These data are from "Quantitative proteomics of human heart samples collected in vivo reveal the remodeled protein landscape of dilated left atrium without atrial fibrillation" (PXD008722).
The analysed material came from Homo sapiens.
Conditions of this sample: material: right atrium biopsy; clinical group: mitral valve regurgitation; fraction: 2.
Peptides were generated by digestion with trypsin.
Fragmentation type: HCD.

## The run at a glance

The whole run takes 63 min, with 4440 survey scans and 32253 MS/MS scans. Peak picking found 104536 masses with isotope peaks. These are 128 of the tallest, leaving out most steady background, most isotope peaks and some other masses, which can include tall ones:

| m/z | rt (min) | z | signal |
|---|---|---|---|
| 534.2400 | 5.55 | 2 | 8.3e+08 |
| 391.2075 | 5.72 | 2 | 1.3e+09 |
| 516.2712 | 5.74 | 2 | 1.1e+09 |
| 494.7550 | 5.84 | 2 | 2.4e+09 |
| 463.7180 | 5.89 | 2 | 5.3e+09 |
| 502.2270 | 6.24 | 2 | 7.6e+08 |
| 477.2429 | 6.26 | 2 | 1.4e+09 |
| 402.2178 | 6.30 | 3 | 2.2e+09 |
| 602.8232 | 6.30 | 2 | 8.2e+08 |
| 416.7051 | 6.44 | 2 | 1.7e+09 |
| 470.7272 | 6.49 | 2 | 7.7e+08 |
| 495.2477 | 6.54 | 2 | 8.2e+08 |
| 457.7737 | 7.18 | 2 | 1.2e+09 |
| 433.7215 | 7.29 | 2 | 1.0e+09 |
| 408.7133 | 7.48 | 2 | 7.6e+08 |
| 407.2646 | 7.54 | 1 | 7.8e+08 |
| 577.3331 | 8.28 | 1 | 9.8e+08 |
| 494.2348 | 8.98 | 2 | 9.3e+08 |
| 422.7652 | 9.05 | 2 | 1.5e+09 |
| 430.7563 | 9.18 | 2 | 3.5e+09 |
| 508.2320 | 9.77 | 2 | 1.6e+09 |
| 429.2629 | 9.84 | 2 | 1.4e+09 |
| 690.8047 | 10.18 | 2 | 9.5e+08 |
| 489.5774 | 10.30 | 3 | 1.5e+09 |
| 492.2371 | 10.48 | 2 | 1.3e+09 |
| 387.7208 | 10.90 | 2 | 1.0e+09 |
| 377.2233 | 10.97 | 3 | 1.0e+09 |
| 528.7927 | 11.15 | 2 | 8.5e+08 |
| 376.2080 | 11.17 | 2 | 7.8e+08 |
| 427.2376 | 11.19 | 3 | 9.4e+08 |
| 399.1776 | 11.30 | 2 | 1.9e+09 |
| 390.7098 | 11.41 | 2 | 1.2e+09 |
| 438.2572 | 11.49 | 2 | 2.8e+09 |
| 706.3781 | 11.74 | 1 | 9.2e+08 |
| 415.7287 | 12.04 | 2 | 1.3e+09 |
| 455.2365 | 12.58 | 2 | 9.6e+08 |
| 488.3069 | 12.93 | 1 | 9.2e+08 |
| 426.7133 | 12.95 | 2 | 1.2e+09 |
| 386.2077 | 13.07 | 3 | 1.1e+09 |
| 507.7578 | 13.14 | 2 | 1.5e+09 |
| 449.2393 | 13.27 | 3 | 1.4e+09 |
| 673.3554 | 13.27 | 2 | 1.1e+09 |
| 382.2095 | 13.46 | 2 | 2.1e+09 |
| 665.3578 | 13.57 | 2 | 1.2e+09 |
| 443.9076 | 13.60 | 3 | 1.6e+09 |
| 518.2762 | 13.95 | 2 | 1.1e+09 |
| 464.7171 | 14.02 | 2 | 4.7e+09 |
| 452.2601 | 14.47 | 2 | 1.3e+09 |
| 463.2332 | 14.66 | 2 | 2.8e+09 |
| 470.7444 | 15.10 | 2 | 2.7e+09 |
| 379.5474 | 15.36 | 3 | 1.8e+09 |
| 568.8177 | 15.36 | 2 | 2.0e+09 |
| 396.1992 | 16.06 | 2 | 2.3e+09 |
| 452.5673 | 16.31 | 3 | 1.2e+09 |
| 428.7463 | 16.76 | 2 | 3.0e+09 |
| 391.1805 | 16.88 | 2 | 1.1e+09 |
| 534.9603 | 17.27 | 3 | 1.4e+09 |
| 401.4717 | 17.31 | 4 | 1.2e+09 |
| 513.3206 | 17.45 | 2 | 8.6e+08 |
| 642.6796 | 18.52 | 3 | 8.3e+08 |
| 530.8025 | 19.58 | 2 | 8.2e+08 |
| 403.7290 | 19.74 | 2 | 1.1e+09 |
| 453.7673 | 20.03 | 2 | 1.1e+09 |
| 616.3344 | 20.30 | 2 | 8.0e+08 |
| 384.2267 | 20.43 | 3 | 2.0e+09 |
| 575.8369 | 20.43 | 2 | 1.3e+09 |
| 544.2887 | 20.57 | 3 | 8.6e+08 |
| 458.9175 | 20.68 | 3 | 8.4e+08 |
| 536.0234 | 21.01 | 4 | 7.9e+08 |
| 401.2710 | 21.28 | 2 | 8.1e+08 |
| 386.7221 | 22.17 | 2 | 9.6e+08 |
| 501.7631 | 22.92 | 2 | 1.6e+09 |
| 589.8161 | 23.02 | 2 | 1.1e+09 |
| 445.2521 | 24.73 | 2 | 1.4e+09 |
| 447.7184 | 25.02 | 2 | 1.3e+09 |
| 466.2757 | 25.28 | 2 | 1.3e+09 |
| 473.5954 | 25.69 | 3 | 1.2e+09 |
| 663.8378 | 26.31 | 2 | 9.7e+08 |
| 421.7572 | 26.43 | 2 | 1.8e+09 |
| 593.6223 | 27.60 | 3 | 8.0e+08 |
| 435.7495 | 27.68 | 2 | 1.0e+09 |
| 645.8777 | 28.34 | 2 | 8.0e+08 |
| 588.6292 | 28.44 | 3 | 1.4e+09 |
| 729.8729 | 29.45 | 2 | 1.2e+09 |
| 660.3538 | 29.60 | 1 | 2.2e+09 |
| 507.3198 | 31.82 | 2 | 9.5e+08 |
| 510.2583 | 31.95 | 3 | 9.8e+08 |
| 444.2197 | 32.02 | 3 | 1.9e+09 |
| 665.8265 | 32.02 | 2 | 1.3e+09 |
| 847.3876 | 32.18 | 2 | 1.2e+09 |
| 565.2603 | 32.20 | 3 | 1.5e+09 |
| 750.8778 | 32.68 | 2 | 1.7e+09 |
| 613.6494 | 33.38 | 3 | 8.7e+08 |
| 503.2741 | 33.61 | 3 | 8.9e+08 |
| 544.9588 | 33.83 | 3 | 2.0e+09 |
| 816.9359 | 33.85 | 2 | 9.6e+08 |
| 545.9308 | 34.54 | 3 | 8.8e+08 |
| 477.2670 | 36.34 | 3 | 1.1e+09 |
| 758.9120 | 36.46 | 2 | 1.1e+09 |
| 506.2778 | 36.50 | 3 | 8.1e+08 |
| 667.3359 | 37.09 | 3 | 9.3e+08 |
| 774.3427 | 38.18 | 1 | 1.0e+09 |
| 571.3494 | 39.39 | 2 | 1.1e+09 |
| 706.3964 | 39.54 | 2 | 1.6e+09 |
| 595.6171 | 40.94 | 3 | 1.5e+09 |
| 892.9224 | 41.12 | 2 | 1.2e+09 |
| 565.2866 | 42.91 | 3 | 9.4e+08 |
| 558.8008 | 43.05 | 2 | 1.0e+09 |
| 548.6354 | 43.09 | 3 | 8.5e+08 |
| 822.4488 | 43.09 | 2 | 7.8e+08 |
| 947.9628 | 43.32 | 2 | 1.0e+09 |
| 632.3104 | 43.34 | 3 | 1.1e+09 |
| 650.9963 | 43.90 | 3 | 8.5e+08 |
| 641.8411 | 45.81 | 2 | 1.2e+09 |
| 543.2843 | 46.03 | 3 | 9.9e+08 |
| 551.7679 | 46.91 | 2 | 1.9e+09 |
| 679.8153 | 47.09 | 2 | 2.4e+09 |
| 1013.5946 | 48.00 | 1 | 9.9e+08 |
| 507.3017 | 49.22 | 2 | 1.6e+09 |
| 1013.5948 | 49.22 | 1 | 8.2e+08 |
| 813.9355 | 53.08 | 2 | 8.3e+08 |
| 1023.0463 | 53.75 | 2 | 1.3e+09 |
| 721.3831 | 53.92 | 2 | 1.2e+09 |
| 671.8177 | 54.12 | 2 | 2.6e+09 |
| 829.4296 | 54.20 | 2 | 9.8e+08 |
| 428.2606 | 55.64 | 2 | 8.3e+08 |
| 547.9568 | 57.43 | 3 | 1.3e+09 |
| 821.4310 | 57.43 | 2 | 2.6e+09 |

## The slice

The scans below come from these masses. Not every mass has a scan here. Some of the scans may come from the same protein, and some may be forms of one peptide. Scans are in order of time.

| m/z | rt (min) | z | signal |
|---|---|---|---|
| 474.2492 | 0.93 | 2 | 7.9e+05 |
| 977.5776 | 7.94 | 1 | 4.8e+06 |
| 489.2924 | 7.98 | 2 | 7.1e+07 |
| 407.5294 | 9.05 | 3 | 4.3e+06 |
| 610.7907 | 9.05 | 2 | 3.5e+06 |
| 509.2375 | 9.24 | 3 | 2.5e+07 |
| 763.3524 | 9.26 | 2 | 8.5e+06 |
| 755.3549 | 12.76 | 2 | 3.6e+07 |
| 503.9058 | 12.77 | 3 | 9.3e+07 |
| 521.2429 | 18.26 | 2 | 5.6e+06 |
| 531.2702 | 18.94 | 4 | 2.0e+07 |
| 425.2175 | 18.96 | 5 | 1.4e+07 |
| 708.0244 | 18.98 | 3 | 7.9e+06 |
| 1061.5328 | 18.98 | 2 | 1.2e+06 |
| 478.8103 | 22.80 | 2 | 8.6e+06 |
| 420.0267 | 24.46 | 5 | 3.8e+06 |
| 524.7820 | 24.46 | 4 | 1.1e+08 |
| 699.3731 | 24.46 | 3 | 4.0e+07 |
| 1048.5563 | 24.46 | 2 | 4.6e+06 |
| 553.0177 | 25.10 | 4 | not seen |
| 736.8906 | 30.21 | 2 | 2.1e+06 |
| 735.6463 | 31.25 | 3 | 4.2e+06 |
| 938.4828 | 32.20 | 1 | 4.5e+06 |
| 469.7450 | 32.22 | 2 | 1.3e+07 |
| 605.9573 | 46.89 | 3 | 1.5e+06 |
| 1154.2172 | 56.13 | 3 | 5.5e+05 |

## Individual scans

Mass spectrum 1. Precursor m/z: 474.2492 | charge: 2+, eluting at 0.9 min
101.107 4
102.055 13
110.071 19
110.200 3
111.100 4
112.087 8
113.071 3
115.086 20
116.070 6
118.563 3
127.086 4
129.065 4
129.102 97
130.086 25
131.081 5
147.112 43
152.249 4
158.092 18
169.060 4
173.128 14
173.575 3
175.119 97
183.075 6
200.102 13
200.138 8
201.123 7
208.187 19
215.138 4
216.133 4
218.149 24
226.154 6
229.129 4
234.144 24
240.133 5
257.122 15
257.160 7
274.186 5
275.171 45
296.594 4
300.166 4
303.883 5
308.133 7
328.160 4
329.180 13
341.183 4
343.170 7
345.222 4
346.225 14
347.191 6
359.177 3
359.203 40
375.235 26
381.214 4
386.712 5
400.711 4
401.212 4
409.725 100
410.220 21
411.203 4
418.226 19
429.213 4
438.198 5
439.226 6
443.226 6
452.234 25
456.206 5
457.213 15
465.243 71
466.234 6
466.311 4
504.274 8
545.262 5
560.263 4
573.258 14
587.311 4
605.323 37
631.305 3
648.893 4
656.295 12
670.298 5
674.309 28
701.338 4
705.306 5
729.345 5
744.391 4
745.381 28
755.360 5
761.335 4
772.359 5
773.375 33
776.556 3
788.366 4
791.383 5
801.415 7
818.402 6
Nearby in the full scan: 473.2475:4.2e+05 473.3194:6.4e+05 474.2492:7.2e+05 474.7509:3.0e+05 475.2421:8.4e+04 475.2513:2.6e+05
Peaks accounted for:
* 175.119 = y1 +R
* 274.186 = y2 +V
* 375.235 = y3 +T
* 504.274 = y4 +E
* 605.323 = y5 +T
* 381.214 = y6^2 +R
* 409.725 = y7^2 +G
* 343.170 = b3 +EGR
* 573.258 = b5 +TE
* 674.309 = b6 +T
* 773.375 = b7 +V
* 158.092 = y1-NH3
* 257.160 = y2-NH3
* 587.311 = y5-H2O
* 744.391 = y6-NH3
* 801.415 = y7-NH3
* 401.212 = y7-NH3^2
* 169.060 = b2-H2O
* 656.295 = b6-H2O
* 755.360 = b7-H2O
* 102.055 = a1
* 545.262 = a5
* 745.381 = a7
* 465.243 = parent-H2O^2
* 112.087 = immonium R-NH3
First choice: EGRTETVR (confidence 0.99)
From: Carnitine O-palmitoyltransferase 1, muscle isoform (CPT1B, Q92523) (or a close relative)

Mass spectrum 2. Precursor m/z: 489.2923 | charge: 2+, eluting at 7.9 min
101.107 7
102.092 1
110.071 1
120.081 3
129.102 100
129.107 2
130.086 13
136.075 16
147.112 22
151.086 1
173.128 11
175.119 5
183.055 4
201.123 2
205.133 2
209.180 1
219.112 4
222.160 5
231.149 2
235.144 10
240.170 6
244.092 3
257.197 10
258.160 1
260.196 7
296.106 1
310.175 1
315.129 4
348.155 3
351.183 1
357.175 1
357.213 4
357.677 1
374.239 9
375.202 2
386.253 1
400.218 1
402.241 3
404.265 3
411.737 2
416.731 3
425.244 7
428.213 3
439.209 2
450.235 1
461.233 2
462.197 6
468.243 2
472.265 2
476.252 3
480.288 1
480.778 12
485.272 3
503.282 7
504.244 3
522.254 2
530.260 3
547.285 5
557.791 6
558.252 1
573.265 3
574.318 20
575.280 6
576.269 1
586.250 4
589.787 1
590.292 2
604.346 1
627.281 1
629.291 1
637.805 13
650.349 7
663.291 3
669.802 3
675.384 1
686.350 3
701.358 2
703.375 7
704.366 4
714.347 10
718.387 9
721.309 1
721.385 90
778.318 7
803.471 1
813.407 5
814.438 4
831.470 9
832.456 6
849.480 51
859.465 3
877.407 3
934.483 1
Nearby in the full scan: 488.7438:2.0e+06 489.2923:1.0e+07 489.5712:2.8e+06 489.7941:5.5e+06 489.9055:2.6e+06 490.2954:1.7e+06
Peaks accounted for:
* 147.112 = y1 +K
* 260.196 = y2 +L
* 374.239 = y3 +N
* 503.282 = y4 +E
* 574.318 = y5 +A
* 721.385 = y6 +F
* 849.480 = y7 +K
* 425.244 = y7^2
* 257.197 = b2 +KK
* 404.265 = b3 +F
* 604.346 = b5 +AE
* 718.387 = b6 +N
* 831.470 = b7 +L
* 129.102 = y1-H2O
* 130.086 = y1-NH3
* 357.213 = y3-NH3
* 485.272 = y4-H2O
* 703.375 = y6-H2O
* 704.366 = y6-NH3
* 832.456 = y7-NH3
* 416.731 = y7-NH3^2
* 240.170 = b2-NH3
* 386.253 = b3-H2O
* 701.358 = b6-NH3
* 351.183 = b6-NH3^2
* 814.438 = b7-NH3
* 101.107 = a1
* 803.471 = a7
* 480.288 = parent-H2O^2
* 480.778 = parent-NH3^2
* 219.112 = internal FA
* 244.092 = internal EN
* 315.129 = internal AEN
* 348.155 = internal FAE
* 357.175 = internal ENL
* 428.213 = internal AENL
* 462.197 = internal FAEN
* 476.252 = internal KFAE
* 120.081 = immonium F
First choice: KKFAENLK (confidence 0.99)
From: Hydroxyacyl-coenzyme A dehydrogenase, mitochondrial (HADH, Q16836)

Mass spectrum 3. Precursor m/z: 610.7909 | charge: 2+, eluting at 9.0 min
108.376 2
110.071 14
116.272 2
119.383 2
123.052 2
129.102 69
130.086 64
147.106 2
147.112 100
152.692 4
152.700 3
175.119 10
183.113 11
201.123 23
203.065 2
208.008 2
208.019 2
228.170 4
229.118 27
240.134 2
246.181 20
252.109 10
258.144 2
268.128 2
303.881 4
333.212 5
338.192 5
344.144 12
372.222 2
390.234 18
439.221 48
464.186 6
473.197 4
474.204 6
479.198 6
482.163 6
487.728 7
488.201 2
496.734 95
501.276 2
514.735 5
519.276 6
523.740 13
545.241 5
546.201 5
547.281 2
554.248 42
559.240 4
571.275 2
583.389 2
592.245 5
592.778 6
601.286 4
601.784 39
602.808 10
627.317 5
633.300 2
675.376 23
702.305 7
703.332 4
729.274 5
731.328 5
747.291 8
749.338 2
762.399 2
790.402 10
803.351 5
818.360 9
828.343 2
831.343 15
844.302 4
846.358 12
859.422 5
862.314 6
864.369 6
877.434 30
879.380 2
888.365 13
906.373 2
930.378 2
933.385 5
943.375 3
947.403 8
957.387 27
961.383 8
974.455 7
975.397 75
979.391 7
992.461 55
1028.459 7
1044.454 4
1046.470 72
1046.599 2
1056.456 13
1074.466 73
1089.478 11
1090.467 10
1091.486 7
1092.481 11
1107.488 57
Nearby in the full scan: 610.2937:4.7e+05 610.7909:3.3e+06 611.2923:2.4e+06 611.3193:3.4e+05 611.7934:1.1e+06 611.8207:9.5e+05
Peaks accounted for:
* 147.112 = y1 +K
* 246.181 = y2 +V
* 333.212 = y3 +S
* 390.234 = y4 +G
* 519.276 = y5 +E
* 675.376 = y6 +R
* 338.192 = y6^2
* 790.402 = y7 +D
* 877.434 = y8 +S
* 439.221 = y8^2
* 992.461 = y9 +D
* 496.734 = y9^2
* 1107.488 = y10 +D
* 554.248 = y10^2
* 229.118 = b2 +LD
* 344.144 = b3 +D
* 546.201 = b5 +SD
* 702.305 = b6 +R
* 831.343 = b7 +E
* 888.365 = b8 +G
* 975.397 = b9 +S
* 488.201 = b9^2
* 1074.466 = b10 +V
* 129.102 = y1-H2O
* 130.086 = y1-NH3
* 228.170 = y2-H2O
* 372.222 = y4-H2O
* 859.422 = y8-H2O
* 974.455 = y9-H2O
* 487.728 = y9-H2O^2
* 1089.478 = y10-H2O
* 1090.467 = y10-NH3
* 545.241 = y10-H2O^2
* 957.387 = b9-H2O
* 479.198 = b9-H2O^2
* 1056.456 = b10-H2O
* 201.123 = a2
* 803.351 = a7
* 947.403 = a9
* 1046.470 = a10
* 601.784 = parent-H2O^2
* 203.065 = internal DS
First choice: LDDSDREGSVK (confidence 0.99)
From: Interferon-induced protein with tetratricopeptide repeats 5 (IFIT5, Q13325)

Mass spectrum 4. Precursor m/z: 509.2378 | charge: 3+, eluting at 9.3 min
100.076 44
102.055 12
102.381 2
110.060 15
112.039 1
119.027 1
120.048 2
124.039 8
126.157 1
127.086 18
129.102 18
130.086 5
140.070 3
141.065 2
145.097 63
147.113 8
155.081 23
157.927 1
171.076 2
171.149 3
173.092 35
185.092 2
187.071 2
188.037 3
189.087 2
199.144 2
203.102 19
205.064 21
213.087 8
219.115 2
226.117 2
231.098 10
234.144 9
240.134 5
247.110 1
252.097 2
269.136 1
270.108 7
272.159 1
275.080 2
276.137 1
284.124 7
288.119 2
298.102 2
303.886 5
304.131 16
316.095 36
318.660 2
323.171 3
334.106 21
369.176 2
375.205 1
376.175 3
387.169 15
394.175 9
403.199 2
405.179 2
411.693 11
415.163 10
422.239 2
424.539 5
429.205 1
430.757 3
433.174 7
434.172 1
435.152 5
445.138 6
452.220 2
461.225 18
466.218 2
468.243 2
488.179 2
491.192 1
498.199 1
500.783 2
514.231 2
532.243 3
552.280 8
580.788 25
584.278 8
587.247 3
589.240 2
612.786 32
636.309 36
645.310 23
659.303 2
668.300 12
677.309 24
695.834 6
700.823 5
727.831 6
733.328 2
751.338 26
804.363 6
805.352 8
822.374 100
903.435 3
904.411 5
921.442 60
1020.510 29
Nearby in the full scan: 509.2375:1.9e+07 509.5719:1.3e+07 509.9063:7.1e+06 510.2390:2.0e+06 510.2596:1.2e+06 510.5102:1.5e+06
Peaks accounted for:
* 147.113 = y1 +K
* 234.144 = y2 +S
* 394.175 = y3 +C[Carbamidomethyl]
* 636.309 = y5 +KN
* 318.660 = y5^2
* 751.338 = y6 +D
* 376.175 = y6^2
* 822.374 = y7 +A
* 411.693 = y7^2
* 921.442 = y8 +V
* 461.225 = y8^2
* 1020.510 = y9 +V
* 584.278 = y10^2 +M[Oxidation]
* 612.786 = y11^2 +G
* 677.309 = y12^2 +E
* 727.831 = y13^2 +T
* 173.092 = b2 +AT
* 129.102 = y1-H2O
* 130.086 = y1-NH3
* 491.192 = y4-NH3
* 733.328 = y6-H2O
* 804.363 = y7-H2O
* 805.352 = y7-NH3
* 903.435 = y8-H2O
* 904.411 = y8-NH3
* 452.220 = y8-H2O^2
* 552.280 = y10-CH4SO^2
* 580.788 = y11-CH4SO^2
* 645.310 = y12-CH4SO^2
* 668.300 = y12-H2O^2
* 695.834 = y13-CH4SO^2
* 155.081 = b2-H2O
* 284.124 = b3-H2O
* 488.179 = b5-H2O
* 587.247 = b6-H2O
* 145.097 = a2
* 171.149 = internal VV-CO
* 187.071 = internal EG
* 199.144 = internal VV
* 203.102 = internal TE-CO
* 205.064 = internal GM[Oxidation]
* 213.087 = internal TE-H2O
* 219.115 = internal M[Oxidation]V-CO
* 231.098 = internal TE
* 247.110 = internal M[Oxidation]V
* 270.108 = internal TEG-H2O
* 275.080 = internal NC[Carbamidomethyl]
* 288.119 = internal TEG
* 304.131 = internal GM[Oxidation]V
* 316.095 = internal EGM[Oxidation]-H2O
* 334.106 = internal EGM[Oxidation]
* 403.199 = internal GM[Oxidation]VV
* 429.205 = internal ADKN
* 433.174 = internal EGM[Oxidation]V
* 435.152 = internal TEGM[Oxidation]
* 102.055 = immonium E
First choice: ATEGM[Oxidation]VVADKNC[Carbamidomethyl]SK (confidence 0.99)
From: Proteasome subunit beta type-7 (PSMB7, Q99436)

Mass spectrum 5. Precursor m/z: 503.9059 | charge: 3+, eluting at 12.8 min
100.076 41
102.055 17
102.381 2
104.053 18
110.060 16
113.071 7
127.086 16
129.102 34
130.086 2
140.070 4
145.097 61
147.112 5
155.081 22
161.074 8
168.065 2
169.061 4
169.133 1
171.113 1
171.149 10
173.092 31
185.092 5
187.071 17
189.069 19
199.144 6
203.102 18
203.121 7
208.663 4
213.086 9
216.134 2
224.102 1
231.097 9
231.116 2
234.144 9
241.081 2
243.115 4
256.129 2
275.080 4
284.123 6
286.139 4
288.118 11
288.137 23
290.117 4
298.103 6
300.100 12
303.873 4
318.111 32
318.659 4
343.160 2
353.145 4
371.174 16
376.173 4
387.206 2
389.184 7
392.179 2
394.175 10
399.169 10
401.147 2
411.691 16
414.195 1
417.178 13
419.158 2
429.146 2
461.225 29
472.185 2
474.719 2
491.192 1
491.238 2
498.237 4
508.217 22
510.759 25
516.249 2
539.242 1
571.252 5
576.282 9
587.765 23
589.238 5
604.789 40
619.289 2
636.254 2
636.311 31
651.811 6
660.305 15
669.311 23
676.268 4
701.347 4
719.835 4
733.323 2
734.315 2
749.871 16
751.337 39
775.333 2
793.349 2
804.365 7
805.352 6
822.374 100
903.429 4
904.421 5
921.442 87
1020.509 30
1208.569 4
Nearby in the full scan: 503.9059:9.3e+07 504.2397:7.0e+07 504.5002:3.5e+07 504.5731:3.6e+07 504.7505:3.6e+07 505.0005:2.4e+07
Relative to scan 4, this peptide measures about 16.00 Da lighter. The peaks in common include that scan's y5^2, y6, y6^2, y7, y7^2, y8, y8^2 and y9. Moved by the same mass, divided by the ion's charge: that scan's y10^2 to 576.282, y11^2 to 604.789, y12^2 to 669.311, y13^2 to 719.835.
Peaks accounted for:
* 147.112 = y1 +K
* 234.144 = y2 +S
* 394.175 = y3 +C[Carbamidomethyl]
* 508.217 = y4 +N
* 636.311 = y5 +K
* 318.659 = y5^2
* 751.337 = y6 +D
* 376.173 = y6^2
* 822.374 = y7 +A
* 411.691 = y7^2
* 921.442 = y8 +V
* 461.225 = y8^2
* 1020.509 = y9 +V
* 510.759 = y9^2
* 576.282 = y10^2 +M
* 1208.569 = y11 +G
* 604.789 = y11^2
* 669.311 = y12^2 +E
* 719.835 = y13^2 +T
* 173.092 = b2 +AT
* 129.102 = y1-H2O
* 130.086 = y1-NH3
* 216.134 = y2-H2O
* 491.192 = y4-NH3
* 619.289 = y5-NH3
* 733.323 = y6-H2O
* 734.315 = y6-NH3
* 804.365 = y7-H2O
* 805.352 = y7-NH3
* 903.429 = y8-H2O
* 904.421 = y8-NH3
* 660.305 = y12-H2O^2
* 155.081 = b2-H2O
* 284.123 = b3-H2O
* 472.185 = b5-H2O
* 571.252 = b6-H2O
* 145.097 = a2
* 161.074 = internal GM-CO
* 169.061 = internal EG-H2O
* 171.113 = internal VA
* 171.149 = internal VV-CO
* 187.071 = internal EG
* 189.069 = internal GM
* 199.144 = internal VV
* 203.102 = internal TE-CO
* 203.121 = internal MV-CO
* 213.086 = internal TE-H2O
* 231.097 = internal TE
* 231.116 = internal MV
* 275.080 = internal NC[Carbamidomethyl]
* 286.139 = internal VAD
* 288.118 = internal TEG
* 288.137 = internal GMV
* 300.100 = internal EGM-H2O
* 318.111 = internal EGM
* 387.206 = internal GMVV
* 417.178 = internal EGMV
* 419.158 = internal TEGM
* 102.055 = immonium E
* 104.053 = immonium M
First choice: ATEGMVVADKNC[Carbamidomethyl]SK (confidence 0.99)
From: Proteasome subunit beta type-7 (PSMB7, Q99436)

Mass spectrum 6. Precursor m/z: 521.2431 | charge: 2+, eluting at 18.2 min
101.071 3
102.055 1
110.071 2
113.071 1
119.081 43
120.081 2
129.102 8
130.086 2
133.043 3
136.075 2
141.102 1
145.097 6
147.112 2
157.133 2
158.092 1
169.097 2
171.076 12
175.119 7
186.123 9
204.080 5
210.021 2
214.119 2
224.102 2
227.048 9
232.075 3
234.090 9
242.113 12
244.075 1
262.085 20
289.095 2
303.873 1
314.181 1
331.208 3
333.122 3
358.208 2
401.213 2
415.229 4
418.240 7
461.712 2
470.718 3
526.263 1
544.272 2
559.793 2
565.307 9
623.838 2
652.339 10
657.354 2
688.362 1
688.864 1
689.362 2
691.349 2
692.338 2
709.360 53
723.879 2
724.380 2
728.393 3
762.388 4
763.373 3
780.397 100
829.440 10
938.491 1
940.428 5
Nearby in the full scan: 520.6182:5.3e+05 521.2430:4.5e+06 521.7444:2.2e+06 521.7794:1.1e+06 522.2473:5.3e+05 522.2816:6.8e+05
Peaks accounted for:
* 175.119 = y1 +R
* 331.208 = y3 +GV
* 418.240 = y4 +S
* 565.307 = y5 +F
* 652.339 = y6 +S
* 709.360 = y7 +G
* 780.397 = y8 +A
* 940.428 = y9 +C[Carbamidomethyl]
* 470.718 = y9^2
* 262.085 = b2 +TC[Carbamidomethyl]
* 333.122 = b3 +A
* 158.092 = y1-NH3
* 314.181 = y3-NH3
* 401.213 = y4-NH3
* 691.349 = y7-H2O
* 692.338 = y7-NH3
* 762.388 = y8-H2O
* 763.373 = y8-NH3
* 461.712 = y9-H2O^2
* 244.075 = b2-H2O
* 234.090 = a2
* 204.080 = internal C[Carbamidomethyl]A-CO
* 232.075 = internal C[Carbamidomethyl]A
* 289.095 = internal C[Carbamidomethyl]AG
* 120.081 = immonium F
* 133.043 = immonium C(cam)
First choice: TC[Carbamidomethyl]AGSFSGVR (confidence 0.99)
From: Tubulin-specific chaperone cofactor E-like protein (TBCEL, Q5QJ74)

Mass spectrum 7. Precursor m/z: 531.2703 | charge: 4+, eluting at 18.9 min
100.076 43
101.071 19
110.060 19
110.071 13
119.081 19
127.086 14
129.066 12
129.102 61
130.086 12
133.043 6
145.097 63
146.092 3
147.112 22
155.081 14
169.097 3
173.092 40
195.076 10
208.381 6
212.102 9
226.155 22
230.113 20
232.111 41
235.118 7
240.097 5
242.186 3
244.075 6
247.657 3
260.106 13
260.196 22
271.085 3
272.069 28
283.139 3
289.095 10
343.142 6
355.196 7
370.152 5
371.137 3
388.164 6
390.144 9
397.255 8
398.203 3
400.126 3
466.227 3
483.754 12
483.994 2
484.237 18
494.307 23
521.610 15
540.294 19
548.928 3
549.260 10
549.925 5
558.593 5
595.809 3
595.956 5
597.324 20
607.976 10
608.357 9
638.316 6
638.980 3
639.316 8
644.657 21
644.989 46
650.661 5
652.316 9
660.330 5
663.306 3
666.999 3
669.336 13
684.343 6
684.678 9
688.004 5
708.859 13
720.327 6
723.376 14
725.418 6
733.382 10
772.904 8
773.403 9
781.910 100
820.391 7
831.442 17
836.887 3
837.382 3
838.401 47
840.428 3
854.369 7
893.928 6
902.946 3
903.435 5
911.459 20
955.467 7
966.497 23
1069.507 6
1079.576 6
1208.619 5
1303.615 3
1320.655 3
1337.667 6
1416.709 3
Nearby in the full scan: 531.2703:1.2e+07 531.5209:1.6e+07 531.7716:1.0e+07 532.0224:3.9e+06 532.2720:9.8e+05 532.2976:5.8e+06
Peaks accounted for:
* 147.112 = y1 +K
* 260.196 = y2 +L
* 397.255 = y3 +H
* 494.307 = y4 +P
* 247.657 = y4^2
* 723.376 = y6 +DN
* 838.401 = y7 +D
* 966.497 = y8 +K
* 483.754 = y8^2
* 1079.576 = y9 +I
* 540.294 = y9^2
* 1208.619 = y10 +E
* 1337.667 = y11 +E
* 669.336 = y11^2
* 733.382 = y12^2 +K
* 781.910 = y13^2 +P
* 521.610 = y13^3
* 831.442 = y14^2 +V
* 911.459 = y15^2 +C[Carbamidomethyl]
* 607.976 = y15^3
* 650.661 = y16^3 +Q
* 684.343 = y17^3 +T
* 173.092 = b2 +AT
* 129.102 = y1-H2O
* 130.086 = y1-NH3
* 242.186 = y2-H2O
* 820.391 = y7-H2O
* 595.809 = y10-H2O^2
* 660.330 = y11-H2O^2
* 772.904 = y13-H2O^2
* 773.403 = y13-NH3^2
* 902.946 = y15-NH3^2
* 155.081 = b2-H2O
* 283.139 = b3-H2O
* 145.097 = a2
* 212.102 = internal NP
* 226.155 = internal PK
* 230.113 = internal TQ
* 232.111 = internal C[Carbamidomethyl]V-CO
* 235.118 = internal PH
* 260.106 = internal C[Carbamidomethyl]V
* 289.095 = internal QC[Carbamidomethyl]
* 355.196 = internal PKE
* 388.164 = internal QC[Carbamidomethyl]V
* 390.144 = internal TQC[Carbamidomethyl]
* 484.237 = internal PKEE
* 597.324 = internal PKEEI
* 725.418 = internal PKEEIK
* 101.071 = immonium Q
* 110.071 = immonium H
* 133.043 = immonium C(cam)
* 684.678 = y17^3 M+1
First choice: ATQC[Carbamidomethyl]VPKEEIKDDNPHLK (confidence 0.99)
From: GrpE protein homolog 1, mitochondrial (GRPEL1, Q9HAV7)

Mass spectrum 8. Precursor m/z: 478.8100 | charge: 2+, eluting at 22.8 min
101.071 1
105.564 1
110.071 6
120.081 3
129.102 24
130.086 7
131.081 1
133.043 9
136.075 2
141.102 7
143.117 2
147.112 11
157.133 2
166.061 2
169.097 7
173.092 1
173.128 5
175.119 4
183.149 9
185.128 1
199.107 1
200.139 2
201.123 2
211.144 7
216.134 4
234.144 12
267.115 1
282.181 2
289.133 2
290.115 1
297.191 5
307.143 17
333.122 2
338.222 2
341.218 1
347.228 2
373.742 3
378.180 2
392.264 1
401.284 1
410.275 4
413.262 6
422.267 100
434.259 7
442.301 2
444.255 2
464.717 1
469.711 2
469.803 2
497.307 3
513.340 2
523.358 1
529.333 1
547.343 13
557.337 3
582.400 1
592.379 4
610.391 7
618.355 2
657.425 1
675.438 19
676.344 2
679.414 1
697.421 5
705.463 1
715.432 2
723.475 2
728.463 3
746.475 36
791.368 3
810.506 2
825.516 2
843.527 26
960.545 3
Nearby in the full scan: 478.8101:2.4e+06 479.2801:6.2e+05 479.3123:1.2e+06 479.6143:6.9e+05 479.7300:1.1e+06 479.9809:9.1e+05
Peaks accounted for:
* 147.112 = y1 +K
* 234.144 = y2 +S
* 347.228 = y3 +I
* 434.259 = y4 +S
* 547.343 = y5 +L
* 675.438 = y6 +K
* 338.222 = y6^2
* 746.475 = y7 +A
* 373.742 = y7^2
* 843.527 = y8 +P
* 422.267 = y8^2
* 211.144 = b2 +LP
* 282.181 = b3 +A
* 410.275 = b4 +K
* 523.358 = b5 +L
* 610.391 = b6 +S
* 723.475 = b7 +I
* 810.506 = b8 +S
* 129.102 = y1-H2O
* 130.086 = y1-NH3
* 216.134 = y2-H2O
* 529.333 = y5-H2O
* 657.425 = y6-H2O
* 728.463 = y7-H2O
* 825.516 = y8-H2O
* 413.262 = y8-H2O^2
* 392.264 = b4-H2O
* 592.379 = b6-H2O
* 705.463 = b7-H2O
* 183.149 = a2
* 582.400 = a6
* 469.803 = parent-H2O^2
* 141.102 = internal PA-CO
* 169.097 = internal PA
* 173.128 = internal LS-CO
* 200.139 = internal AK
* 201.123 = internal LS
* 297.191 = internal PAK
* 442.301 = internal KLSI
* 497.307 = internal PAKLS
First choice: LPAKLSISK (confidence 0.99)
From: Caveolae-associated protein 1 (CAVIN1, Q6NZI2)

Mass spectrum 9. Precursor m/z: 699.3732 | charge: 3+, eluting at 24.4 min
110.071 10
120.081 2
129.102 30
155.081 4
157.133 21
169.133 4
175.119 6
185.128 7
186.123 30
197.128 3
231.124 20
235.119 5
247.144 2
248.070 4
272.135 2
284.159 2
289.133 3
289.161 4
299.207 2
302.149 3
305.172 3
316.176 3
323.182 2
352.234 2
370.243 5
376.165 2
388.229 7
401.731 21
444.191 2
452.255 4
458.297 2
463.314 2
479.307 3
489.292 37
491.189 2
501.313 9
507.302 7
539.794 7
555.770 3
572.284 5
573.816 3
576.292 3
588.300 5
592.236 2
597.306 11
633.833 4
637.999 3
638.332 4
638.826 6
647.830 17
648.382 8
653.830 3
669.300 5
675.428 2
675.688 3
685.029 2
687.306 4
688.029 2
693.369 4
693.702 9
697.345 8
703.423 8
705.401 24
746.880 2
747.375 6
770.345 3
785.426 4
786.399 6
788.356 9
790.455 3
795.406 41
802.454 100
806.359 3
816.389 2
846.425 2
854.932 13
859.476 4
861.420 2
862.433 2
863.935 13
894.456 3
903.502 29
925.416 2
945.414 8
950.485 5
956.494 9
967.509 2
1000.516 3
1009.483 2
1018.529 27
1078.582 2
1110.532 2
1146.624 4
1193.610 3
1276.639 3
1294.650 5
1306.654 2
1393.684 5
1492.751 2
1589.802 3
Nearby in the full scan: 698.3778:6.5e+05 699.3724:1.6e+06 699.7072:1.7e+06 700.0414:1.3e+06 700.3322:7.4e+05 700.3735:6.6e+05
Peaks accounted for:
* 175.119 = y1 +R
* 289.161 = y2 +N
* 388.229 = y3 +V
* 501.313 = y4 +I
* 648.382 = y5 +F
* 705.401 = y6 +G
* 802.454 = y7 +P
* 401.731 = y7^2
* 903.502 = y8 +T
* 452.255 = y8^2
* 1018.529 = y9 +D
* 1146.624 = y10 +K
* 573.816 = y10^2
* 1306.654 = y11 +C[Carbamidomethyl]
* 653.830 = y11^2
* 1393.684 = y12 +S
* 697.345 = y12^2
* 1492.751 = y13 +V
* 746.880 = y13^2
* 1589.802 = y14 +P
* 795.406 = y14^2
* 863.935 = y15^2 +H
* 956.494 = y17^2 +GK
* 637.999 = y17^3
* 675.688 = y18^3 +L
* 185.128 = b2 +AL
* 370.243 = b4 +GK
* 507.302 = b5 +H
* 703.423 = b7 +PV
* 790.455 = b8 +S
* 950.485 = b9 +C[Carbamidomethyl]
* 1078.582 = b10 +K
* 539.794 = b10^2
* 1193.610 = b11 +D
* 597.306 = b11^2
* 1294.650 = b12 +T
* 647.830 = b12^2
* 272.135 = y2-NH3
* 785.426 = y7-NH3
* 1000.516 = y9-H2O
* 786.399 = y14-H2O^2
* 352.234 = b4-H2O
* 489.292 = b5-H2O
* 588.300 = b11-H2O^2
* 1276.639 = b12-H2O
* 638.826 = b12-H2O^2
* 846.425 = b16-NH3^2
* 157.133 = a2
* 479.307 = a5
* 675.428 = a7
* 693.369 = parent-H2O^3
* 693.702 = parent-NH3^3
* 155.081 = internal PG
* 169.133 = internal PV-CO
* 186.123 = internal GK
* 197.128 = internal PV
* 235.119 = internal HP
* 248.070 = internal SC[Carbamidomethyl]
* 284.159 = internal PVS
* 289.133 = internal C[Carbamidomethyl]K
* 299.207 = internal LGK
* 302.149 = internal PGF
* 323.182 = internal GKH
* 376.165 = internal SC[Carbamidomethyl]K
* 444.191 = internal PVSC[Carbamidomethyl]
* 491.189 = internal SC[Carbamidomethyl]KD
* 572.284 = internal PVSC[Carbamidomethyl]K
* 687.306 = internal PVSC[Carbamidomethyl]KD
* 110.071 = immonium H
* 120.081 = immonium F
* 638.332 = y17^3 M+1
First choice: ALGKHPVSC[Carbamidomethyl]KDTPGFIVNR (confidence 0.99)
From: Hydroxyacyl-coenzyme A dehydrogenase, mitochondrial (HADH, Q16836)

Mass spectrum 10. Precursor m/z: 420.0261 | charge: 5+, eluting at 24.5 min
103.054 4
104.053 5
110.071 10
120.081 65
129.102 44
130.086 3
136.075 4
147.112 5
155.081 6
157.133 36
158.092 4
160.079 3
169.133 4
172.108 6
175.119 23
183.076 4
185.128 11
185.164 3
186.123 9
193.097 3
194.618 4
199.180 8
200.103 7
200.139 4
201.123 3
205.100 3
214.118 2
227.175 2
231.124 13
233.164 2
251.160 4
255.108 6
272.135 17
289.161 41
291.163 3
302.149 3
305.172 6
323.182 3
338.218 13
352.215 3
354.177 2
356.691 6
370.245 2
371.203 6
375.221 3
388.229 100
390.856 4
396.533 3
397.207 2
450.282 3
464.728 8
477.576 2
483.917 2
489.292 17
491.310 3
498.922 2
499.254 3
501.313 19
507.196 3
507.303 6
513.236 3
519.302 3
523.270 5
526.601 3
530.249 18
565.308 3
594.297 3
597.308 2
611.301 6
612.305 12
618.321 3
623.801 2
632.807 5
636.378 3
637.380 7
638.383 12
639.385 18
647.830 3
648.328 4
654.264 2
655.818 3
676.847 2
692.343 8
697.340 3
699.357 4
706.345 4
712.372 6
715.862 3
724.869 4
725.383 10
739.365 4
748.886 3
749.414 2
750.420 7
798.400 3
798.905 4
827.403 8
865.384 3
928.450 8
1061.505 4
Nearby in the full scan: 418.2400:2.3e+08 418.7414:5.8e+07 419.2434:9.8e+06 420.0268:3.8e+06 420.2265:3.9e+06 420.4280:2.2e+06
Same neutral mass as scan 9, in a different charge state and at about the same time. Shared peaks include that scan's b4, b5, b11^2, b12^2, y1, y2, y3 and y4.
Peaks accounted for:
* 175.119 = y1 +R
* 289.161 = y2 +N
* 388.229 = y3 +V
* 194.618 = y3^2
* 501.313 = y4 +I
* 251.160 = y4^2
* 185.128 = b2 +AL
* 370.245 = b4 +GK
* 507.303 = b5 +H
* 352.215 = b7^2 +PV
* 597.308 = b11^2
* 647.830 = b12^2 +T
* 724.869 = b14^2 +PG
* 798.400 = b15^2 +F
* 158.092 = y1-NH3
* 272.135 = y2-NH3
* 371.203 = y3-NH3
* 565.308 = y10-NH3^2
* 489.292 = b5-H2O
* 715.862 = b14-H2O^2
* 157.133 = a2
* 155.081 = internal PG
* 186.123 = internal GK
* 214.118 = internal VN
* 302.149 = internal PGF
* 323.182 = internal GKH
* 110.071 = immonium H
* 120.081 = immonium F
* 648.328 = b12^2 M+1
* 798.905 = b15^2 M+1
First choice: ALGKHPVSC[Carbamidomethyl]KDTPGFIVNR (confidence 0.99)
From: Hydroxyacyl-coenzyme A dehydrogenase, mitochondrial (HADH, Q16836)
Probably co-isolated: AKMTDFDRFK/3 at m/z 420.21, with y1 147.112, b2 200.139, y3 450.282, y5 712.372, y6 827.403, y7 928.450

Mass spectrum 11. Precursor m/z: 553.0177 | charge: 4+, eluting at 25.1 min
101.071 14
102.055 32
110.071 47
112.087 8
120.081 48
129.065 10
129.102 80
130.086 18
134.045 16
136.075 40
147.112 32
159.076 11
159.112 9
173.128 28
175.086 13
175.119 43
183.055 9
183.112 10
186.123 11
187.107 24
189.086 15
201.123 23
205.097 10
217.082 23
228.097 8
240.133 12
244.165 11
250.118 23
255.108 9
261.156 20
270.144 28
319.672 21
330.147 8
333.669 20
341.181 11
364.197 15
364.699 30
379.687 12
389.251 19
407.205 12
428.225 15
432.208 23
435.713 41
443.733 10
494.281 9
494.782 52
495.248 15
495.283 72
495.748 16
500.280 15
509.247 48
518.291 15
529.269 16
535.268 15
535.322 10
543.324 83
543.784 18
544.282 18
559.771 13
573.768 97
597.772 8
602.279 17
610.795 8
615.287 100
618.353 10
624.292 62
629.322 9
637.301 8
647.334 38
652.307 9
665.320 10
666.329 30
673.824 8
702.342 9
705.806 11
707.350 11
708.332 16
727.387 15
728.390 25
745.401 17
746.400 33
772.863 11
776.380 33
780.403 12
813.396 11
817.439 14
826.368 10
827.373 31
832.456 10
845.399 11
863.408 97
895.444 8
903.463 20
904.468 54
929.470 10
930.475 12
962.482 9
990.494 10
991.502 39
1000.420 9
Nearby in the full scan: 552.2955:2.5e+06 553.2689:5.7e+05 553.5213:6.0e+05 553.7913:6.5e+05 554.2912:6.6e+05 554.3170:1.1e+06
Peaks accounted for:
* 147.112 = y1 +K
* 261.156 = y3 +GG
* 389.251 = y4 +K
* 518.291 = y5 +E
* 647.334 = y6 +E
* 776.380 = y7 +E
* 863.408 = y8 +S
* 432.208 = y8^2
* 962.482 = y9 +V
* 428.225 = b4
* 529.269 = b5 +T
* 666.329 = b6 +H
* 333.669 = b6^2
* 813.396 = b7 +F
* 407.205 = b7^2
* 435.713 = b8^2 +G
* 509.247 = b9^2 +F
* 573.768 = b10^2 +E
* 624.292 = b11^2 +T
* 673.824 = b12^2 +V
* 129.102 = y1-H2O
* 130.086 = y1-NH3
* 186.123 = y2-H2O
* 187.107 = y2-NH3
* 500.280 = y5-H2O
* 629.322 = y6-H2O
* 379.687 = y7-H2O^2
* 845.399 = y8-H2O
* 615.287 = b11-H2O^2
* 665.320 = b12-NH3^2
* 708.332 = b13-H2O^2
* 772.863 = b14-H2O^2
* 173.128 = internal TV-CO
* 183.112 = internal TV-H2O
* 189.086 = internal SE-CO
* 201.123 = internal TV
* 205.097 = internal FG
* 217.082 = internal SE
* 102.055 = immonium E
* 110.071 = immonium H
* 112.087 = immonium R-NH3
* 120.081 = immonium F
First choice: RAAETHFGFETVSEEEKGGK (confidence 0.99)
From: 2-methoxy-6-polyprenyl-1,4-benzoquinol methylase, mitochondrial (COQ5, Q5HYK3)

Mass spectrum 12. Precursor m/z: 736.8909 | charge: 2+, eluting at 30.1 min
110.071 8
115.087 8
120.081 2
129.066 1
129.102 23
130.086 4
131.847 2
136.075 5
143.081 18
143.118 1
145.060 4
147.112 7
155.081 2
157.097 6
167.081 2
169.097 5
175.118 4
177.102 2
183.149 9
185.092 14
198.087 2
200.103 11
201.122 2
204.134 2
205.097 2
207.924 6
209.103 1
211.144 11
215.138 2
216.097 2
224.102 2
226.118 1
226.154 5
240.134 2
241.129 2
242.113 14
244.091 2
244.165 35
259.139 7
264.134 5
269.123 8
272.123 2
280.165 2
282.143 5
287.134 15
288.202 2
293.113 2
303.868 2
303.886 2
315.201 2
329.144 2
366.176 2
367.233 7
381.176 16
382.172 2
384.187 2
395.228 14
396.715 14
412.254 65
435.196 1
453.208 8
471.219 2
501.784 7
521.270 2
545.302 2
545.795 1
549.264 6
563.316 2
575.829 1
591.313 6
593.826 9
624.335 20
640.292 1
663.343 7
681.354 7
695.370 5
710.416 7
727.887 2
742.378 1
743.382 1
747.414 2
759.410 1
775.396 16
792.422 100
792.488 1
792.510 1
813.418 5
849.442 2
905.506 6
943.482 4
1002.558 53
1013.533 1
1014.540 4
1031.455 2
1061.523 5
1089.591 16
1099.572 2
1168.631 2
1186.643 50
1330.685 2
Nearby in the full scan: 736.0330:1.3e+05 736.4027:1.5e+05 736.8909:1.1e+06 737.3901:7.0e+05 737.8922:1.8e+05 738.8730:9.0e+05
Peaks accounted for:
* 147.112 = y1 +K
* 244.165 = y2 +P
* 315.201 = y3 +A
* 412.254 = y4 +P
* 624.335 = y6 +PD
* 695.370 = y7 +A
* 792.422 = y8 +P
* 396.715 = y8^2
* 905.506 = y9 +L
* 1002.558 = y10 +P
* 501.784 = y10^2
* 1089.591 = y11 +S
* 545.302 = y11^2
* 1186.643 = y12 +P
* 593.826 = y12^2
* 1330.685 = y14 +GS
* 143.081 = b2 +AA
* 200.103 = b3 +G
* 287.134 = b4 +S
* 384.187 = b5 +P
* 471.219 = b6 +S
* 681.354 = b8 +PL
* 849.442 = b10 +PA
* 1061.523 = b12 +PD
* 129.102 = y1-H2O
* 130.086 = y1-NH3
* 226.154 = y2-H2O
* 395.228 = y4-NH3
* 775.396 = y8-NH3
* 1168.631 = y12-H2O
* 269.123 = b4-H2O
* 366.176 = b5-H2O
* 453.208 = b6-H2O
* 663.343 = b8-H2O
* 115.087 = a2
* 259.139 = a4
* 727.887 = parent-H2O^2
* 129.066 = internal AG
* 145.060 = internal GS
* 157.097 = internal SP-CO
* 167.081 = internal SP-H2O
* 169.097 = internal PA
* 183.149 = internal PL-CO
* 185.092 = internal SP
* 198.087 = internal AGS-H2O
* 211.144 = internal PL
* 216.097 = internal AGS
* 224.102 = internal GSP-H2O
* 242.113 = internal GSP
* 264.134 = internal PSP-H2O
* 272.123 = internal SPS
* 282.143 = internal PSP
* 329.144 = internal GSPS
* 381.176 = internal PAPD
* 549.264 = internal PAPDPA
* 563.316 = internal PSPLPA
* 591.313 = internal PLPAPD
First choice: AAGSPSPLPAPDPAPK (confidence 0.99)
From: Tether containing UBX domain for GLUT4 (ASPSCR1, Q9BZE9)

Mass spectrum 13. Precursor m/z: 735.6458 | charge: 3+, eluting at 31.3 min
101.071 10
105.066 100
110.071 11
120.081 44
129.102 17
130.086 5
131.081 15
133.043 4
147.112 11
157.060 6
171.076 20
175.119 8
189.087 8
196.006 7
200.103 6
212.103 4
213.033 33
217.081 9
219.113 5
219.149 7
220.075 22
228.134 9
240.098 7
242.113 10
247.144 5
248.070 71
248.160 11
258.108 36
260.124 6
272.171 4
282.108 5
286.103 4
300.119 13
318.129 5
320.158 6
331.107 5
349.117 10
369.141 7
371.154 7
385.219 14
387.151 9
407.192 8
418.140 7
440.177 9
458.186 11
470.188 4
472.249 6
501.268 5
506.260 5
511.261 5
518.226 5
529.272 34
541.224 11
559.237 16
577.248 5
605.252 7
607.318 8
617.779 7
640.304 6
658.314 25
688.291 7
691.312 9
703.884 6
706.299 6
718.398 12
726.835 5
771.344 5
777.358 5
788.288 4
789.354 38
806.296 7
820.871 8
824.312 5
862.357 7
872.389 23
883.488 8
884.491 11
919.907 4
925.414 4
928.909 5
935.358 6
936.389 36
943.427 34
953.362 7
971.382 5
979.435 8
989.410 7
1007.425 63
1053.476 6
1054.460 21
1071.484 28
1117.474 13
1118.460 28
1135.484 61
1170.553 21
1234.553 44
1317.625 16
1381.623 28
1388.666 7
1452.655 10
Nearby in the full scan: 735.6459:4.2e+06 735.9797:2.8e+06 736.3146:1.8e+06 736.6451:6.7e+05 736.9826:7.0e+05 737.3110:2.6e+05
Peaks accounted for:
* 147.112 = y1 +K
* 248.160 = y2 +T
* 385.219 = y3 +H
* 472.249 = y4 +S
* 529.272 = y5 +G
* 658.314 = y6 +E
* 789.354 = y7 +M
* 936.389 = y8 +M[Oxidation]
* 1007.425 = y9 +A
* 1135.484 = y10 +Q
* 1234.553 = y11 +V
* 617.779 = y11^2
* 1381.623 = y12 +F
* 691.312 = y12^2
* 1452.655 = y13 +A
* 726.835 = y13^2
* 777.358 = y14^2 +T
* 820.871 = y15^2 +S
* 928.909 = y17^2 +SE
* 979.435 = y18^2 +T
* 248.070 = b2 +SC[Carbamidomethyl]
* 349.117 = b3 +T
* 824.312 = b8
* 971.382 = b9 +F
* 129.102 = y1-H2O
* 130.086 = y1-NH3
* 511.261 = y5-H2O
* 640.304 = y6-H2O
* 771.344 = y7-H2O
* 872.389 = y8-CH4SO
* 943.427 = y9-CH4SO
* 989.410 = y9-H2O
* 1071.484 = y10-CH4SO
* 1117.474 = y10-H2O
* 1118.460 = y10-NH3
* 559.237 = y10-H2O^2
* 1170.553 = y11-CH4SO
* 1317.625 = y12-CH4SO
* 1388.666 = y13-CH4SO
* 919.907 = y17-H2O^2
* 331.107 = b3-H2O
* 418.140 = b4-H2O
* 806.296 = b8-H2O
* 953.362 = b9-H2O
* 220.075 = a2
* 171.076 = internal TS-H2O
* 189.087 = internal TS
* 200.103 = internal QA
* 217.081 = internal SE
* 219.113 = internal AF
* 219.149 = internal FV-CO
* 228.134 = internal VQ
* 242.113 = internal STA-H2O
* 247.144 = internal FV
* 260.124 = internal STA
* 300.119 = internal TSE-H2O
* 318.129 = internal TSE
* 320.158 = internal TAF
* 407.192 = internal STAF
* 101.071 = immonium Q
* 110.071 = immonium H
* 120.081 = immonium F
* 133.043 = immonium C(cam)
First choice: SC[Carbamidomethyl]TSESTAFVQAM[Oxidation]MEGSHTK (confidence 0.98)
From: Carnitine O-palmitoyltransferase 1, muscle isoform (CPT1B, Q92523)

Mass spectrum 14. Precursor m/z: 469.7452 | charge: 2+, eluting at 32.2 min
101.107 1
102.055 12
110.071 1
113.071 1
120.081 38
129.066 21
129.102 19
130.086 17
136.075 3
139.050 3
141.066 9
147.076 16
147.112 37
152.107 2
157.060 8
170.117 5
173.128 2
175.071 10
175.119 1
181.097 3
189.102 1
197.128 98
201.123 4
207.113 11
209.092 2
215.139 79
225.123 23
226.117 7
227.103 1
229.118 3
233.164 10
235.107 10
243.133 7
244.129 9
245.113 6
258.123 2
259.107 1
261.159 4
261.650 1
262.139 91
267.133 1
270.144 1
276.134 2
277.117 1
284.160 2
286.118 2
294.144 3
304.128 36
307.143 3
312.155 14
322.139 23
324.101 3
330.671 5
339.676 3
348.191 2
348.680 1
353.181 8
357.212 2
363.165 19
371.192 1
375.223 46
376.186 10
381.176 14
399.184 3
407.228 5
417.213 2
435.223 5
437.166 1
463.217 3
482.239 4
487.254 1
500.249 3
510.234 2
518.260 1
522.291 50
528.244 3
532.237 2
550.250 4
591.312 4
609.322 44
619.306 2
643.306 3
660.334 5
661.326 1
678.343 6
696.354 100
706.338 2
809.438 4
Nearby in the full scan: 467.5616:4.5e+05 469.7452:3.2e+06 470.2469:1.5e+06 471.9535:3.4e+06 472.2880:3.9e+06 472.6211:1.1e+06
Peaks accounted for:
* 147.112 = y1 +K
* 262.139 = y2 +D
* 375.223 = y3 +I
* 522.291 = y4 +F
* 261.650 = y4^2
* 609.322 = y5 +S
* 696.354 = y6 +S
* 348.680 = y6^2
* 809.438 = y7 +L
* 243.133 = b2 +EL
* 129.102 = y1-H2O
* 130.086 = y1-NH3
* 244.129 = y2-H2O
* 245.113 = y2-NH3
* 357.212 = y3-H2O
* 591.312 = y5-H2O
* 678.343 = y6-H2O
* 339.676 = y6-H2O^2
* 225.123 = b2-H2O
* 312.155 = b3-H2O
* 399.184 = b4-H2O
* 102.055 = a1
* 215.139 = a2
* 147.076 = internal SS-CO
* 157.060 = internal SS-H2O
* 173.128 = internal LS-CO
* 175.071 = internal SS
* 201.123 = internal LS
* 207.113 = internal SF-CO
* 229.118 = internal ID
* 233.164 = internal FI-CO
* 235.107 = internal SF
* 261.159 = internal FI
* 304.128 = internal SSF-H2O
* 322.139 = internal SSF
* 348.191 = internal SFI
* 376.186 = internal FID
* 435.223 = internal LSSF
* 463.217 = internal SFID
* 101.107 = immonium K
* 120.081 = immonium F
First choice: ELSSFIDK (confidence 0.99)
From: Vitamin D-binding protein (GC, P02774)

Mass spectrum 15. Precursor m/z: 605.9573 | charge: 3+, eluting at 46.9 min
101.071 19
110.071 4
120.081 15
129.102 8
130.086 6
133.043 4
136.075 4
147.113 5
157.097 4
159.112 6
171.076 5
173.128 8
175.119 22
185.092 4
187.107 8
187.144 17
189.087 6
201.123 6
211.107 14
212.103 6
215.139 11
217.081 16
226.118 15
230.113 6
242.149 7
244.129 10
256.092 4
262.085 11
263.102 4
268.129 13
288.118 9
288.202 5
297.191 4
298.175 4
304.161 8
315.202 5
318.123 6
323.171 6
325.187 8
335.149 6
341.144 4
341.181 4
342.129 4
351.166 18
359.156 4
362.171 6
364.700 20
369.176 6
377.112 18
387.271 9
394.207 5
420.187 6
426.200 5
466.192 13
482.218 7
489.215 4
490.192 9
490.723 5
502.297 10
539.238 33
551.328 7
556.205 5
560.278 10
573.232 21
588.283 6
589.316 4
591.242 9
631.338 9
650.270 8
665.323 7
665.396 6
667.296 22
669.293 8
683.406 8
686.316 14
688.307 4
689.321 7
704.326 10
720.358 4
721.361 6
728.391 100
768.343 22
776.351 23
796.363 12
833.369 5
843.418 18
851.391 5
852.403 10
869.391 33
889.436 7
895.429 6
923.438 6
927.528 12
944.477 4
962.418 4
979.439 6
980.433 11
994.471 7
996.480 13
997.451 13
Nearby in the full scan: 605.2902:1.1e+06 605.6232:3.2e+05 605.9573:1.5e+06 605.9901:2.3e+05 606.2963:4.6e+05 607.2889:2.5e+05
Peaks accounted for:
* 175.119 = y1 +R
* 335.149 = y2 +C[Carbamidomethyl]
* 482.218 = y3 +F
* 539.238 = y4 +G
* 667.296 = y5 +Q
* 768.343 = y6 +T
* 869.391 = y7 +T
* 997.451 = y8 +Q
* 262.085 = b2 +M[Oxidation]N
* 377.112 = b3 +D
* 490.192 = b4 +L
* 591.242 = b5 +T
* 704.326 = b6 +I
* 318.123 = y2-NH3
* 650.270 = y5-NH3
* 979.439 = y8-H2O
* 426.200 = b4-CH4SO
* 573.232 = b5-H2O
* 686.316 = b6-H2O
* 101.071 = immonium Q
* 120.081 = immonium F
* 133.043 = immonium C(cam)
First choice: M[Oxidation]NDLTIIQTTQGFC[Carbamidomethyl]R isolated at M+2 (confidence 0.99)
From: Phosphopentomutase (PGM2, Q96G03)

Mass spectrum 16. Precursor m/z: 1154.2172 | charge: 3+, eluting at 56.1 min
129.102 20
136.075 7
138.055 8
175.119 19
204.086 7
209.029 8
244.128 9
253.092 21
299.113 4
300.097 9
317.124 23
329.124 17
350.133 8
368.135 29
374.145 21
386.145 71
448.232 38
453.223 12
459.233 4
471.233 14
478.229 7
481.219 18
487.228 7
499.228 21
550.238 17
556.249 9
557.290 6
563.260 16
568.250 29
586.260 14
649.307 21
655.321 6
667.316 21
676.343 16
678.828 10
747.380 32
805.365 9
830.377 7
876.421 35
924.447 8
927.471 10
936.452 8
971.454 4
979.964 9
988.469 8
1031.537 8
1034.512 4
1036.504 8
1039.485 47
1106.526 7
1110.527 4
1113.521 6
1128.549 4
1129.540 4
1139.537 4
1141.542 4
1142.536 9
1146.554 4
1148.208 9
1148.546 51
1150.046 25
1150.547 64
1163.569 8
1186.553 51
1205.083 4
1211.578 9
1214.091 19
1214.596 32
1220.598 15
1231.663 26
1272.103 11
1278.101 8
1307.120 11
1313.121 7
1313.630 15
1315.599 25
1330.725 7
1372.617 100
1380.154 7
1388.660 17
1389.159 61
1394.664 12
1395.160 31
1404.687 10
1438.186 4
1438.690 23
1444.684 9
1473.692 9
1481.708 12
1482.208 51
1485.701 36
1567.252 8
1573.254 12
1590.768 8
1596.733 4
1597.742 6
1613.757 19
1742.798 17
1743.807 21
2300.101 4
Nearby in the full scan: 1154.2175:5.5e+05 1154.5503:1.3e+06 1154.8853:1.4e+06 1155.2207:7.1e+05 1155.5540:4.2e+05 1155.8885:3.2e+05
Peaks accounted for:
* 175.119 = y1 +R
* 448.232 = y3 +C[Carbamidomethyl]L
* 563.260 = y4 +D
* 676.343 = y5 +L
* 747.380 = y6 +A
* 876.421 = y7 +E
* 1039.485 = y8 +Y
* 1186.553 = y9 +F
* 1315.599 = y10 +E
* 1372.617 = y11 +G
* 1485.701 = y12 +L
* 1613.757 = y13 +Q
* 1742.798 = y14 +E
* 1150.046 = y19^2
* 1214.091 = y20^2 +K
* 1307.120 = y22^2 +AD
* 1438.186 = y24^2 +VY
* 1481.708 = y25^2 +S
* 329.124 = b2 +[Formyl]-NW
* 386.145 = b3 +G
* 499.228 = b4 +L
* 586.260 = b5 +S
* 924.447 = b16^2
* 988.469 = b17^2 +Q
* 1211.578 = b21^2
* 1596.733 = y13-NH3
* 1141.542 = y19-NH3^2
* 1205.083 = y20-H2O^2
* 1380.154 = y23-NH3^2
* 368.135 = b3-H2O
* 481.219 = b4-H2O
* 568.250 = b5-H2O
* 667.316 = b6-H2O
* 830.377 = b7-H2O
* 979.964 = b17-NH3^2
* 1036.504 = b18-NH3^2
* 1129.540 = b20-NH3^2
* 471.233 = a4
* 1148.208 = parent-H2O^3
* 1148.546 = parent-NH3^3
* 244.128 = internal DK
* 350.133 = internal YAD
* 478.229 = internal YADK
* 557.290 = internal PETTK
* 136.075 = immonium Y
* 1150.547 = y19^2 M+1
* 1214.596 = y20^2 M+1
* 1597.742 = y13-NH3 M+1
* 1743.807 = y14 M+1
First choice: [Formyl]-NWGLSVYADKPETTKEQLGEFYEALDC[Carbamidomethyl]LR (confidence 0.85)
From: Alpha-1-acid glycoprotein 1 (ORM1, P02763)

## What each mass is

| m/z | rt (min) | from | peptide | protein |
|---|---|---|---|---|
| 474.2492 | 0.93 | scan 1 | EGRTETVR | CPT1B (or a close relative) |
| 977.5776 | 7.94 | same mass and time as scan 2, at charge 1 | KKFAENLK | HADH |
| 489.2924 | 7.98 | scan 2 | KKFAENLK | HADH |
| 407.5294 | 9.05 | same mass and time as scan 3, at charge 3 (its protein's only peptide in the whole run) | LDDSDREGSVK | IFIT5 (rests on one peptide) |
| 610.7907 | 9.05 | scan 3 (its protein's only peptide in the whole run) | LDDSDREGSVK | IFIT5 (rests on one peptide) |
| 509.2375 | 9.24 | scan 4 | ATEGM[Oxidation]VVADKNC[Carbamidomethyl]SK | PSMB7 |
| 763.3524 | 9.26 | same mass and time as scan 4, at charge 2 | ATEGM[Oxidation]VVADKNC[Carbamidomethyl]SK | PSMB7 |
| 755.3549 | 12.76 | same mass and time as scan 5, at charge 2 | ATEGMVVADKNC[Carbamidomethyl]SK | PSMB7 |
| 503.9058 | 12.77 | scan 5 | ATEGMVVADKNC[Carbamidomethyl]SK | PSMB7 |
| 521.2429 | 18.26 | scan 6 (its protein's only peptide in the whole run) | TC[Carbamidomethyl]AGSFSGVR | TBCEL (rests on one peptide) |
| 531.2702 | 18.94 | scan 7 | ATQC[Carbamidomethyl]VPKEEIKDDNPHLK | GRPEL1 |
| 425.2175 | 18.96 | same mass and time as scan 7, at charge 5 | ATQC[Carbamidomethyl]VPKEEIKDDNPHLK | GRPEL1 |
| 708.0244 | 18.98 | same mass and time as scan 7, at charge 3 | ATQC[Carbamidomethyl]VPKEEIKDDNPHLK | GRPEL1 |
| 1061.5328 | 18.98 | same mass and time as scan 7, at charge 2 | ATQC[Carbamidomethyl]VPKEEIKDDNPHLK | GRPEL1 |
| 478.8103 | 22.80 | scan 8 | LPAKLSISK | CAVIN1 |
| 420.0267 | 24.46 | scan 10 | ALGKHPVSC[Carbamidomethyl]KDTPGFIVNR | HADH |
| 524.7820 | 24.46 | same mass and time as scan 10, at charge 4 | ALGKHPVSC[Carbamidomethyl]KDTPGFIVNR | HADH |
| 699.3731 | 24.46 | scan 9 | ALGKHPVSC[Carbamidomethyl]KDTPGFIVNR | HADH |
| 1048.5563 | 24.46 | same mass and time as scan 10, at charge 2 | ALGKHPVSC[Carbamidomethyl]KDTPGFIVNR | HADH |
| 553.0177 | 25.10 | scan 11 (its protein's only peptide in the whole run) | RAAETHFGFETVSEEEKGGK | COQ5 (rests on one peptide) |
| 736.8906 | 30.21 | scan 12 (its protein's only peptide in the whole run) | AAGSPSPLPAPDPAPK | ASPSCR1 (rests on one peptide) |
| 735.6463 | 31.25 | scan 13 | SC[Carbamidomethyl]TSESTAFVQAM[Oxidation]MEGSHTK | CPT1B |
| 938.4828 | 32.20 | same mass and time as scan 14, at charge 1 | ELSSFIDK | GC |
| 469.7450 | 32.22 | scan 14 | ELSSFIDK | GC |
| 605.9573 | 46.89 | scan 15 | M[Oxidation]NDLTIIQTTQGFC[Carbamidomethyl]R isolated at M+2 | PGM2 |
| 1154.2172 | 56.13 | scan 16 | [Formyl]-NWGLSVYADKPETTKEQLGEFYEALDC[Carbamidomethyl]LR | ORM1 |

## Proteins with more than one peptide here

- Scans 1 and 13: 2 peptides of Carnitine O-palmitoyltransferase 1, muscle isoform (CPT1B, Q92523). These scans cover residues 599-626 of its 772 residues. 1 of the peptides could also come from a close relative.
- Scans 2, 9 and 10: 2 peptides of Hydroxyacyl-coenzyme A dehydrogenase, mitochondrial (HADH, Q16836). These scans cover residues 80-87 and 203-221 of its 314 residues.